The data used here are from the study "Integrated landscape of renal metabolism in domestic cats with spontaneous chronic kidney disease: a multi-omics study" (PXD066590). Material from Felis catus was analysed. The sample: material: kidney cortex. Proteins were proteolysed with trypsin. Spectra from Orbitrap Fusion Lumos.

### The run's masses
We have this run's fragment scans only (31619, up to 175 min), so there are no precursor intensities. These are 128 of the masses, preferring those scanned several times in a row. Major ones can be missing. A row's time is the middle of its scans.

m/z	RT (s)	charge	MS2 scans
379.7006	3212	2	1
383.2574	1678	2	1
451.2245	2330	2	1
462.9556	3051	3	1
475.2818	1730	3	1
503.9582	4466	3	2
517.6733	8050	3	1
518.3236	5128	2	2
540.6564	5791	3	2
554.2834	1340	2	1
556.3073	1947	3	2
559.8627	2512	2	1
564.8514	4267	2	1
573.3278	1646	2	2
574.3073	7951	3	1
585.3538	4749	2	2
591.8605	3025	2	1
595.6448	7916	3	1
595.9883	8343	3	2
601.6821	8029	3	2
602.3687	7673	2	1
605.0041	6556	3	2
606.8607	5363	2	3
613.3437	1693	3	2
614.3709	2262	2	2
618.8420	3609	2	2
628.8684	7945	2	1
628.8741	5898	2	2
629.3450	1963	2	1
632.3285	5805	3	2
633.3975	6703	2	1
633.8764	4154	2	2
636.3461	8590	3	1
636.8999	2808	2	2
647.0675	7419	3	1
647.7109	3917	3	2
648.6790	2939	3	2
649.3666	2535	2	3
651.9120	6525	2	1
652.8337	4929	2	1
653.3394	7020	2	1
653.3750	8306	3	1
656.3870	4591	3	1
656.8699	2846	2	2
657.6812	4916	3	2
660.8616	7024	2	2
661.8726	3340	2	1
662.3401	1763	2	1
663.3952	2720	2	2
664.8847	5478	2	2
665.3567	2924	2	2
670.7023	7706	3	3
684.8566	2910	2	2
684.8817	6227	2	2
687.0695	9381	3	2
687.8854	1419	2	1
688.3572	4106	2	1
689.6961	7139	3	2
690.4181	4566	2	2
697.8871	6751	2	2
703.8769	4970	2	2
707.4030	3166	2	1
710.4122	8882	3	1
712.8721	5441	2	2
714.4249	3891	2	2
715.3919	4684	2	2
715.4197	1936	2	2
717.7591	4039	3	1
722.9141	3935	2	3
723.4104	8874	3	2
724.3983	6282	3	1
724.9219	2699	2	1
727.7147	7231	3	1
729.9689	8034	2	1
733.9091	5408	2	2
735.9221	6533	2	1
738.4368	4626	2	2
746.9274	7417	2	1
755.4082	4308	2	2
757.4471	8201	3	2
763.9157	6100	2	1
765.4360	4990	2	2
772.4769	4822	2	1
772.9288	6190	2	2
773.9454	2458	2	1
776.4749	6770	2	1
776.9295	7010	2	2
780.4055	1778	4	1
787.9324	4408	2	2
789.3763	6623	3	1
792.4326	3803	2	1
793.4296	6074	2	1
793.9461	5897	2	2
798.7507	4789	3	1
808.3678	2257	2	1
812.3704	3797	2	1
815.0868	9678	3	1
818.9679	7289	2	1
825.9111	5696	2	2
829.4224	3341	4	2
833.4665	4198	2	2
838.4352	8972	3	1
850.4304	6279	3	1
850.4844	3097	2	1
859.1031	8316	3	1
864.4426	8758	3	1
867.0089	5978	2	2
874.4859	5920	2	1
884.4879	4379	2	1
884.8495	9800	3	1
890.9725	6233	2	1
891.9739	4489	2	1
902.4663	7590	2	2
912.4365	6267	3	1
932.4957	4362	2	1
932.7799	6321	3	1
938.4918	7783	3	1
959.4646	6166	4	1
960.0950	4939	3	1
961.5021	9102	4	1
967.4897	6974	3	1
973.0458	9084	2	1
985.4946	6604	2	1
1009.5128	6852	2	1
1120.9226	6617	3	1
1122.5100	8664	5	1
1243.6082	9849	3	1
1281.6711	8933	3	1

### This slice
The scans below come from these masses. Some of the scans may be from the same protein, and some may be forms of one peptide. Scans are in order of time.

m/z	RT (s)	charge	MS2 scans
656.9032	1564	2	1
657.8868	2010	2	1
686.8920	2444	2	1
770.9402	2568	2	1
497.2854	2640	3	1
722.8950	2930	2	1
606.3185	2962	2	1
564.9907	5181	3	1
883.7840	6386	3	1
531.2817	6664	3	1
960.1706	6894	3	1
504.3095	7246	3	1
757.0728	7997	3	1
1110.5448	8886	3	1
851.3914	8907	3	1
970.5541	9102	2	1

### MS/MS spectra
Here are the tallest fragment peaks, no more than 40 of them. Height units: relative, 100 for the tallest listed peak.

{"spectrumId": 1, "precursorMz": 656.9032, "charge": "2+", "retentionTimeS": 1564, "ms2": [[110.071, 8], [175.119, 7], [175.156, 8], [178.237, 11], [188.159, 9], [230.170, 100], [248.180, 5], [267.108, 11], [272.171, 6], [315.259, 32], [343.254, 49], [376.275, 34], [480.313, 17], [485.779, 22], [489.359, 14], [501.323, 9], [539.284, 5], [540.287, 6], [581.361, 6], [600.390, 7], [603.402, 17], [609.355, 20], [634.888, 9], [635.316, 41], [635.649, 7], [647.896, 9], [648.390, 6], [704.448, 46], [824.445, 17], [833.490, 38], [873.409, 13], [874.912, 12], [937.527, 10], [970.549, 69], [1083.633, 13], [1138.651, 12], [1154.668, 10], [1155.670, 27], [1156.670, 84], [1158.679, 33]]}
Best candidate: [TMT6plex]-IHETNLK[TMT6plex]
Confidence: 99%
Peak identities:
- 110.071: imm H
- 230.170: tag ion
- 267.108: internal-HE
- 315.259: a1
- 343.254: b1
- 376.275: y1
- 480.313: b2
- 485.779: y6 2+
- 489.359: y2
- 581.361: a3
- 603.402: y3
- 609.355: b3
- 647.896: p-H2O 2+
- 648.390: p-NH3 2+
- 704.448: y4
- 824.445: b5
- 833.490: y5
- 937.527: b6
- 970.549: y6

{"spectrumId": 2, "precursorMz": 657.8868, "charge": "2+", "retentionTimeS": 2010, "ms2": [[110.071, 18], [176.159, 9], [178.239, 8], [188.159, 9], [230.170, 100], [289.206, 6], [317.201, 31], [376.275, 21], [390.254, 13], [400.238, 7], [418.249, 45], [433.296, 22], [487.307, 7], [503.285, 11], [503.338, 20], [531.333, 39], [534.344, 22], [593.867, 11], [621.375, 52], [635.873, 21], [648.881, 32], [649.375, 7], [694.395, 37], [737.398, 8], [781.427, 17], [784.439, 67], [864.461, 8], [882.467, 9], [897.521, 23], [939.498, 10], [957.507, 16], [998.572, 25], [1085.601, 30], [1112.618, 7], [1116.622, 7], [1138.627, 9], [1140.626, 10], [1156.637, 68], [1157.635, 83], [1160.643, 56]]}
Best candidate: [TMT6plex]-STIYSTGK[TMT6plex]
Confidence: 99%
Peak identities:
- 230.170: tag ion
- 289.206: a1
- 317.201: b1
- 376.275: y1
- 390.254: a2
- 400.238: b2-H2O
- 418.249: b2
- 433.296: y2
- 503.338: a3
- 531.333: b3
- 534.344: y3
- 621.375: y4
- 648.881: p-H2O 2+
- 649.375: p-NH3 2+
- 694.395: b4
- 781.427: b5
- 784.439: y5
- 864.461: b6-H2O
- 882.467: b6
- 897.521: y6
- 939.498: b7
- 998.572: y7

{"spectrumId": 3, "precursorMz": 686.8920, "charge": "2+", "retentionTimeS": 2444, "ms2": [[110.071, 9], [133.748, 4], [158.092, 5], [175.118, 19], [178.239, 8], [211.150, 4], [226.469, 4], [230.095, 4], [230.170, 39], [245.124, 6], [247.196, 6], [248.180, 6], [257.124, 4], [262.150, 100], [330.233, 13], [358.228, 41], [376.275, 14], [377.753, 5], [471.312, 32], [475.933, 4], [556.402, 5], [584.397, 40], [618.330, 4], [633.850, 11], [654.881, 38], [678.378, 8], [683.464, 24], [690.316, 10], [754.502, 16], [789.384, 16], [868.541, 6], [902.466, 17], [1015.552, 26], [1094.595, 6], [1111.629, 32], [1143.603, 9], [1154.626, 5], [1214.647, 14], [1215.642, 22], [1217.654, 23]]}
Best candidate: [TMT6plex]-QLIVANAGDSR
Confidence: 99%
Peak identities:
- 158.092: y1-NH3
- 175.118: y1
- 230.170: tag ion
- 245.124: y2-NH3
- 257.124: internal-ANA
- 262.150: y2
- 330.233: a1
- 358.228: b1
- 471.312: b2
- 556.402: a3
- 584.397: b3
- 678.378: p-NH3 2+
- 683.464: b4
- 690.316: y7
- 754.502: b5
- 789.384: y8
- 868.541: b6
- 902.466: y9
- 1015.552: y10
- 1094.595: b9-NH3
- 1111.629: b9

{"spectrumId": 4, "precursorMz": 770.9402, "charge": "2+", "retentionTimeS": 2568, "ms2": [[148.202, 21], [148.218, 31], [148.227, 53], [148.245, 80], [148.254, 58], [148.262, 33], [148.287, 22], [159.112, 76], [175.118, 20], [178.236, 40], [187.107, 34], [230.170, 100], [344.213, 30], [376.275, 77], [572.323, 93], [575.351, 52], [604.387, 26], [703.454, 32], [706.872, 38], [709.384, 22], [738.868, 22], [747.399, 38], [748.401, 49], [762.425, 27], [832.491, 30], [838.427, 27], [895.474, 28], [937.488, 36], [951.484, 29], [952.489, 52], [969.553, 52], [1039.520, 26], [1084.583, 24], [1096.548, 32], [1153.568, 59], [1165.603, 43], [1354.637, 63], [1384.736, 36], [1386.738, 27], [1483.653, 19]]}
Best candidate: [TMT6plex]-NLDHEVLDK[TMT6plex]
Confidence: 99%
Peak identities:
- 230.170: tag ion
- 344.213: b1
- 376.275: y1
- 572.323: b3
- 604.387: y3
- 703.454: y4
- 709.384: b4
- 762.425: p-NH3 2+
- 832.491: y5
- 838.427: b5
- 937.488: b6
- 969.553: y6
- 1084.583: y7
- 1165.603: b8

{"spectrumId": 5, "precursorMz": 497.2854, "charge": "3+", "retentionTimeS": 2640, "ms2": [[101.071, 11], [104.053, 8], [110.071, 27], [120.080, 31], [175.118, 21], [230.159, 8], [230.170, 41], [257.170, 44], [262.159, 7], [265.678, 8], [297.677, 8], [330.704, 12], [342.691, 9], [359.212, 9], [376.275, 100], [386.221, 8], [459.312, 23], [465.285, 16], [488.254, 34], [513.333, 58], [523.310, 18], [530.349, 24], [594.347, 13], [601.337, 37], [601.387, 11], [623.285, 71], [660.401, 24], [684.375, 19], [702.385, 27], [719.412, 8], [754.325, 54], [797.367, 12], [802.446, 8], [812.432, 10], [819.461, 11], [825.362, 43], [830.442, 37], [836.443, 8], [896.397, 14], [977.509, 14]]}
Best candidate: [TMT6plex]-EELTQFHK[TMT6plex]
Confidence: 99%
Peak identities:
- 101.071: imm Q
- 110.071: imm H
- 120.080: imm F
- 230.170: tag ion
- 257.170: y2 2+
- 330.704: y3 2+
- 359.212: b1
- 376.275: y1
- 386.221: y4-NH3 2+
- 488.254: b2
- 513.333: y2
- 601.337: b3
- 660.401: y3
- 684.375: b4-H2O
- 702.385: b4
- 802.446: a5
- 812.432: b5-H2O
- 830.442: b5
- 977.509: b6

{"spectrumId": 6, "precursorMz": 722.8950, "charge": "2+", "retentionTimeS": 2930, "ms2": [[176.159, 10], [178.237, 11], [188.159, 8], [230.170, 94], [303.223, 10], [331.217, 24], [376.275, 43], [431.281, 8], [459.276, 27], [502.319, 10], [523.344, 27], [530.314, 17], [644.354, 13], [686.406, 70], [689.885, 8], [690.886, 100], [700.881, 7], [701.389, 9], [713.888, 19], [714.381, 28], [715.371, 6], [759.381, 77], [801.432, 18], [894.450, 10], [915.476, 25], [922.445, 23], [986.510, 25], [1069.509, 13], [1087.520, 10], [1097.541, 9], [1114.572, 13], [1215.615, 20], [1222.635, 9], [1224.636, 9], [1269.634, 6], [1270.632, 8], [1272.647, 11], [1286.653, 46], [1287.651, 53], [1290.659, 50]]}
Best candidate: [TMT6plex]-TQANDYFK[TMT6plex]
Confidence: 99%
Peak identities:
- 230.170: tag ion
- 303.223: a1
- 331.217: b1
- 376.275: y1
- 431.281: a2
- 459.276: b2
- 502.319: a3
- 523.344: y2
- 530.314: b3
- 644.354: b4
- 686.406: y3
- 713.888: p-H2O 2+
- 714.381: p-NH3 2+
- 759.381: b5
- 801.432: y4
- 894.450: a6
- 915.476: y5
- 922.445: b6
- 986.510: y6
- 1069.509: b7
- 1097.541: y7-NH3
- 1114.572: y7

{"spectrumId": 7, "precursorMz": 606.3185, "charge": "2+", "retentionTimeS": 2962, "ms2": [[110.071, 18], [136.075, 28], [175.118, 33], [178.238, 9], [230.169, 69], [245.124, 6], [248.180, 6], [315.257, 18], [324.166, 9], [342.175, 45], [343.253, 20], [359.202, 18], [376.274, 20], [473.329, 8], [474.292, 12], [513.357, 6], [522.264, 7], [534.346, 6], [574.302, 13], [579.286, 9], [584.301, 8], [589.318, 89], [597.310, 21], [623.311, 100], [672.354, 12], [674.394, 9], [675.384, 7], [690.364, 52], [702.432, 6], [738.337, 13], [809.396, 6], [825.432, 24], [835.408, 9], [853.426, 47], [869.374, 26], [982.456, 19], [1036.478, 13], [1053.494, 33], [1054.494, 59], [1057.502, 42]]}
Best candidate: [TMT6plex]-LMDTYPSR
Confidence: 99%
Peak identities:
- 136.075: imm Y
- 175.118: y1
- 230.169: tag ion
- 245.124: y2-NH3
- 315.257: a1
- 342.175: y3-NH3
- 343.253: b1
- 359.202: y3
- 474.292: b2
- 522.264: y4
- 589.318: b3
- 597.310: p-H2O 2+
- 623.311: y5
- 672.354: b4-H2O
- 690.364: b4
- 738.337: y6
- 825.432: a5
- 853.426: b5
- 869.374: y7

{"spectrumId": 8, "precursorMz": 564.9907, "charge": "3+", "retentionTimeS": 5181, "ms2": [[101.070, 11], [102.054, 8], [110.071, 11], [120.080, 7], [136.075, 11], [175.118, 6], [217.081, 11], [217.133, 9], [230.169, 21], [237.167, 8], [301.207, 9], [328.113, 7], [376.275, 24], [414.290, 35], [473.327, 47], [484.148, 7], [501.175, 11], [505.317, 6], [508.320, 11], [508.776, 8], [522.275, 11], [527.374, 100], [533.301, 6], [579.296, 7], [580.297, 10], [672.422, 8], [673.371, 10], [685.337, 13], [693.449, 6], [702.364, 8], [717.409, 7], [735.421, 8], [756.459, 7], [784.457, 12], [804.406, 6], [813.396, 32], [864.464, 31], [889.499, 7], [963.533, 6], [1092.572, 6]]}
Best candidate: [TMT6plex]-FLGSTEVEQPK[TMT6plex]
Confidence: 99%
Peak identities:
- 101.070: imm Q
- 102.054: imm E
- 120.080: imm F
- 230.169: tag ion
- 237.167: y2 2+
- 376.275: y1
- 473.327: y2
- 717.409: b5-H2O
- 735.421: b5
- 864.464: b6
- 963.533: b7
- 1092.572: b8

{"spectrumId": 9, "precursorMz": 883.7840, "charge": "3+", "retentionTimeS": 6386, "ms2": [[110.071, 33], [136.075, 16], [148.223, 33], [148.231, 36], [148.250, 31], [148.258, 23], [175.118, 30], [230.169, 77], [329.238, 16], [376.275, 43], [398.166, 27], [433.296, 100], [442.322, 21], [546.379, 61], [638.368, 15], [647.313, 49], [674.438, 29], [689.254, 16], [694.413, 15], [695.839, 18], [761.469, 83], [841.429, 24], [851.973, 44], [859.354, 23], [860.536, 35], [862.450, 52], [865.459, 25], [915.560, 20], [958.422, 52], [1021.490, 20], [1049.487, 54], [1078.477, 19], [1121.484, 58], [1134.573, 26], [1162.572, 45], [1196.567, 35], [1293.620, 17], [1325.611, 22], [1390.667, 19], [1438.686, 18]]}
Best candidate: YESGDHVAVYPANDSALVSQLGK[TMT6plex]
Confidence: 90%
Peak identities:
- 110.071: imm H
- 136.075: imm Y
- 230.169: tag ion
- 376.275: y1
- 398.166: internal-PAND
- 433.296: y2
- 546.379: y3
- 674.438: y4
- 689.254: b6
- 761.469: y5
- 859.354: b8
- 860.536: y6
- 958.422: b9
- 1121.484: b10

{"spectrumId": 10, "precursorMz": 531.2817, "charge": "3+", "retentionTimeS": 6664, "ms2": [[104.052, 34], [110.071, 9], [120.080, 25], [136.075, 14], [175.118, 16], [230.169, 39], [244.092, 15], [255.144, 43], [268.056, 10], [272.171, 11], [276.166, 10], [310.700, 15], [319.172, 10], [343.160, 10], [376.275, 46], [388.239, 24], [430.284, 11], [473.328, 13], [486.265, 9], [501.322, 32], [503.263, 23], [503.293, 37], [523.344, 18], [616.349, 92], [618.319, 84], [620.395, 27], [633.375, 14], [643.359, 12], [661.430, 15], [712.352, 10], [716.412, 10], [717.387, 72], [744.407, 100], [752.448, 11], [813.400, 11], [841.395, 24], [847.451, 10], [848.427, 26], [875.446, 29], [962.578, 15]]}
Best candidate: [TMT6plex]-GTLDQMVDQVTR
Confidence: 99%
Peak identities:
- 104.052: imm M
- 175.118: y1
- 230.169: tag ion
- 244.092: internal-DQ
- 276.166: y2
- 343.160: internal-VDQ
- 388.239: b2
- 473.328: a3
- 486.265: y4-NH3
- 501.322: b3
- 503.293: y4
- 616.349: b4
- 618.319: y5
- 716.412: a5
- 717.387: y6
- 744.407: b5
- 847.451: a6
- 848.427: y7
- 875.446: b6

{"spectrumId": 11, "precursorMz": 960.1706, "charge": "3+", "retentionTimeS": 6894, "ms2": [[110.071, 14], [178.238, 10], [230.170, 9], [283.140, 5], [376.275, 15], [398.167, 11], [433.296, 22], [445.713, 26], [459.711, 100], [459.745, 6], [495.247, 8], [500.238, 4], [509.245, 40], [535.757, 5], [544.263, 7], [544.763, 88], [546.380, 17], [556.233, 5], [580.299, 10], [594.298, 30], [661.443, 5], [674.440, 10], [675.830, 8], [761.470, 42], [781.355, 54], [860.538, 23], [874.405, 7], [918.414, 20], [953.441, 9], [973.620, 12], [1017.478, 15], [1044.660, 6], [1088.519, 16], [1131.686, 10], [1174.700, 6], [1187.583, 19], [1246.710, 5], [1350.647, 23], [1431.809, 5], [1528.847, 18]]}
Against scan 9, the neutral mass is about 229.16 Da heavier. Shared peaks include scan 9's y1, y2, y3, y4, y5 and y6. Moved by the same mass: that scan's b6 to 918.414, b8 to 1088.519, b9 to 1187.583, b10 to 1350.647.
Best candidate: [TMT6plex]-YESGDHVAVYPANDSALVSQLGK[TMT6plex]
Confidence: 99%
Peak identities:
- 110.071: imm H
- 230.170: tag ion
- 283.140: internal-PAN
- 376.275: y1
- 398.167: internal-PAND
- 433.296: y2
- 459.711: b6 2+
- 500.238: b7-H2O 2+
- 509.245: b7 2+
- 535.757: b8-H2O 2+
- 544.763: b8 2+
- 546.380: y3
- 556.233: internal-PANDSA
- 594.298: b9 2+
- 674.440: y4
- 675.830: b10 2+
- 761.470: y5
- 781.355: b5
- 860.538: y6
- 874.405: b14 2+
- 918.414: b6
- 953.441: b16 2+
- 973.620: y7
- 1017.478: b7
- 1044.660: y8
- 1088.519: b8
- 1131.686: y9
- 1187.583: b9
- 1246.710: y10
- 1350.647: b10
- 1431.809: y12
- 1528.847: y13

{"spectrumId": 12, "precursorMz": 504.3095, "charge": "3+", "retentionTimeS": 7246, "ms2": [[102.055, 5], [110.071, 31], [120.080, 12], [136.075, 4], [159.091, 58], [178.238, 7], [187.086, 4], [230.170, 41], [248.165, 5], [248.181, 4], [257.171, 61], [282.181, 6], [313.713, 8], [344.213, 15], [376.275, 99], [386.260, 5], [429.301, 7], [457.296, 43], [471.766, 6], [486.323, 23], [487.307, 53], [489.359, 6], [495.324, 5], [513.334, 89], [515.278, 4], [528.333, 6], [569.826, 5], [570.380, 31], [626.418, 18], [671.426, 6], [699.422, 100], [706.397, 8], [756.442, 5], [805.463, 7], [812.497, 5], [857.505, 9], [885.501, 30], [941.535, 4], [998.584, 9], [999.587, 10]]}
Best candidate: [TMT6plex]-NLIEWLHK[TMT6plex]
Confidence: 99%
Peak identities:
- 102.055: imm E
- 110.071: imm H
- 159.091: imm W
- 230.170: tag ion
- 257.171: y2 2+
- 313.713: y3 2+
- 344.213: b1
- 376.275: y1
- 429.301: a2
- 457.296: b2
- 495.324: y2-H2O
- 513.334: y2
- 570.380: b3
- 626.418: y3
- 671.426: a4
- 699.422: b4
- 812.497: y4
- 857.505: a5
- 885.501: b5
- 941.535: y5
- 998.584: b6
- 999.587: b6 13C

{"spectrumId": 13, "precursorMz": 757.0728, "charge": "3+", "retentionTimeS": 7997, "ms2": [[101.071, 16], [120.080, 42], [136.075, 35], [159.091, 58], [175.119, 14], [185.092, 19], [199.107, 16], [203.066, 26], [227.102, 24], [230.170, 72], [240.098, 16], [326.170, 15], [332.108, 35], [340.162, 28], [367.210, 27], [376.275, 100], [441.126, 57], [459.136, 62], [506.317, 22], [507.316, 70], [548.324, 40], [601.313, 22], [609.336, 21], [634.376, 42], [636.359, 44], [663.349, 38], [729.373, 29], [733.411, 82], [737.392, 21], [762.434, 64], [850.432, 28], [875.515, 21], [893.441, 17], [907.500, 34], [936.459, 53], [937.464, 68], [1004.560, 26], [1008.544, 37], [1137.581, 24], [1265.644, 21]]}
Best candidate: [TMT6plex]-LYQQLEQETGIQTGYIR
Confidence: 99%
Peak identities:
- 101.071: imm Q
- 136.075: imm Y
- 175.119: y1
- 230.170: tag ion
- 506.317: b2
- 609.336: y5
- 634.376: b3
- 737.392: y6
- 762.434: b4
- 875.515: b5
- 907.500: y8
- 1004.560: b6
- 1008.544: y9
- 1137.581: y10
- 1265.644: y11

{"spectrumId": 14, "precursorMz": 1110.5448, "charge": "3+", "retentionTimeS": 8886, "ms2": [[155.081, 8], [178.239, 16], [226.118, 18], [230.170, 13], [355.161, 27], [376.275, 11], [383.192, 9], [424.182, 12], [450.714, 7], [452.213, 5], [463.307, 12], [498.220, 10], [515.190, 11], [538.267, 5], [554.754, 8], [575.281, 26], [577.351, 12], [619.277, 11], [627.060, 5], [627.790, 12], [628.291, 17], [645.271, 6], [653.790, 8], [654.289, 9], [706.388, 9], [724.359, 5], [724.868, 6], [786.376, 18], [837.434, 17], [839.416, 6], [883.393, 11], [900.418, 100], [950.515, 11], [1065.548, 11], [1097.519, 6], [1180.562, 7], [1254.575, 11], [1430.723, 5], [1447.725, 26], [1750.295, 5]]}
Best candidate: [TMT6plex]-AC[Carbamidomethyl]NPNNPQEC[Carbamidomethyl]LLLEPGLDDIMENSK[TMT6plex]
Confidence: 99%
Peak identities:
- 155.081: internal-PG
- 226.118: internal-PQ
- 230.170: tag ion
- 355.161: internal-PQE
- 376.275: y1
- 383.192: internal-PGLD
- 463.307: y2
- 498.220: internal-PGLDD
- 515.190: internal-PQEC[Carbamidomethyl]
- 575.281: b3
- 577.351: y3
- 706.388: y4
- 724.359: y11 2+
- 786.376: b5
- 837.434: y5
- 883.393: b6-NH3
- 900.418: b6
- 950.515: y6
- 1065.548: y7
- 1180.562: y8
- 1254.575: b9
- 1447.725: y11

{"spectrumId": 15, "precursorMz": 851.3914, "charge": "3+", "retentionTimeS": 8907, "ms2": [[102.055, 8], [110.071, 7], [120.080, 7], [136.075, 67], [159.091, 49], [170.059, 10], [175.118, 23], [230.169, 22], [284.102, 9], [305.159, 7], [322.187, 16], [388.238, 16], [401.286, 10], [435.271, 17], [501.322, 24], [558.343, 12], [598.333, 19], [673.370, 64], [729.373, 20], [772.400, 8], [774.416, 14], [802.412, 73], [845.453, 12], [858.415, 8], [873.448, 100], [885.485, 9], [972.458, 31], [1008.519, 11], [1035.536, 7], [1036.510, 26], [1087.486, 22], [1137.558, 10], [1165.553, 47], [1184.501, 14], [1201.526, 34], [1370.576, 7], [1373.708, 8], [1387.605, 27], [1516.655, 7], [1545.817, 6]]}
Best candidate: [TMT6plex]-SALGDEAYEWNDNEMYLFR
Confidence: 99%
Peak identities:
- 102.055: imm E
- 120.080: imm F
- 136.075: imm Y
- 159.091: imm W
- 175.118: y1
- 230.169: tag ion
- 305.159: y2-NH3
- 322.187: y2
- 388.238: b2
- 435.271: y3
- 501.322: b3
- 558.343: b4
- 598.333: y4
- 673.370: b5
- 729.373: y5
- 774.416: a6
- 802.412: b6
- 845.453: a7
- 858.415: y6
- 873.448: b7
- 972.458: y7
- 1008.519: a8
- 1036.510: b8
- 1087.486: y8
- 1137.558: a9
- 1165.553: b9
- 1184.501: y9-NH3
- 1201.526: y9
- 1370.576: y10-NH3
- 1387.605: y10
- 1516.655: y11

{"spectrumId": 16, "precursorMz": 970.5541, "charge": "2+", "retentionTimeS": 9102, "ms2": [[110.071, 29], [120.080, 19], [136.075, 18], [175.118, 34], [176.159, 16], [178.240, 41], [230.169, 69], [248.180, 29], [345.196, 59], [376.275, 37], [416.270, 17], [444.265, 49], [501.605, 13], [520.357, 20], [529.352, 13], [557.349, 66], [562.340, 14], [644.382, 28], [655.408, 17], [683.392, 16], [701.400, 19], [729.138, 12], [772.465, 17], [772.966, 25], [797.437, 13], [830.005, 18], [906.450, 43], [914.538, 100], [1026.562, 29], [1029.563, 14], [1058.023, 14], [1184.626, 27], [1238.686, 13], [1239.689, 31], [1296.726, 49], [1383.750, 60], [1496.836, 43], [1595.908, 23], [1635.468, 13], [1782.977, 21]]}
Best candidate: [TMT6plex]-DVLSGPLDSAVQLAGLR
Confidence: 99%
Peak identities:
- 175.118: y1
- 230.169: tag ion
- 345.196: b1
- 416.270: a2
- 444.265: b2
- 557.349: b3
- 644.382: b4
- 683.392: b5-H2O
- 701.400: b5
- 914.538: y9
- 1026.562: b8
- 1029.563: y10
- 1184.626: b10
- 1239.689: y12
- 1296.726: y13
- 1383.750: y14
- 1496.836: y15

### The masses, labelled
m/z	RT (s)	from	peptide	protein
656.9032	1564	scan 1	[TMT6plex]-IHETNLK[TMT6plex]	ACO2
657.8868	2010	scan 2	[TMT6plex]-STIYSTGK[TMT6plex]	ACE2
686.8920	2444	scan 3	[TMT6plex]-QLIVANAGDSR	PPM1G
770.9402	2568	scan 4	[TMT6plex]-NLDHEVLDK[TMT6plex]	SULT1C4
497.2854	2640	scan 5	[TMT6plex]-EELTQFHK[TMT6plex]	POR
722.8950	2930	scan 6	[TMT6plex]-TQANDYFK[TMT6plex]	PPP5C
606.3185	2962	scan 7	[TMT6plex]-LMDTYPSR	ACE2
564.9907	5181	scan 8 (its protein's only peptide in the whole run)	[TMT6plex]-FLGSTEVEQPK[TMT6plex]	GULP1 (rests on one peptide)
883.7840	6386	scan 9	YESGDHVAVYPANDSALVSQLGK[TMT6plex]	POR
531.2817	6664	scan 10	[TMT6plex]-GTLDQMVDQVTR	AFMID
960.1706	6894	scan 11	[TMT6plex]-YESGDHVAVYPANDSALVSQLGK[TMT6plex]	POR
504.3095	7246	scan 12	[TMT6plex]-NLIEWLHK[TMT6plex]	CMBL
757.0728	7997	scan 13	[TMT6plex]-LYQQLEQETGIQTGYIR	PDPR
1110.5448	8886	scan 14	[TMT6plex]-AC[Carbamidomethyl]NPNNPQEC[Carbamidomethyl]LLLEPGLDDIMENSK[TMT6plex]	ACE2
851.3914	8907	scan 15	[TMT6plex]-SALGDEAYEWNDNEMYLFR	ACE2
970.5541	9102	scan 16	[TMT6plex]-DVLSGPLDSAVQLAGLR	LYPLA2

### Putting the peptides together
- Scans 2, 7, 14 and 15: 4 peptides of Angiotensin-converting enzyme 2 (ACE2, Q56H28). These scans cover residues 124-156, 248-255 and 626-644 of its 805 residues.
- Scans 5, 9 and 11: 2 peptides of NADPH--cytochrome P450 reductase (POR, A0ABI7WFQ3). These scans cover residues 381-403 and 644-651 of its 745 residues.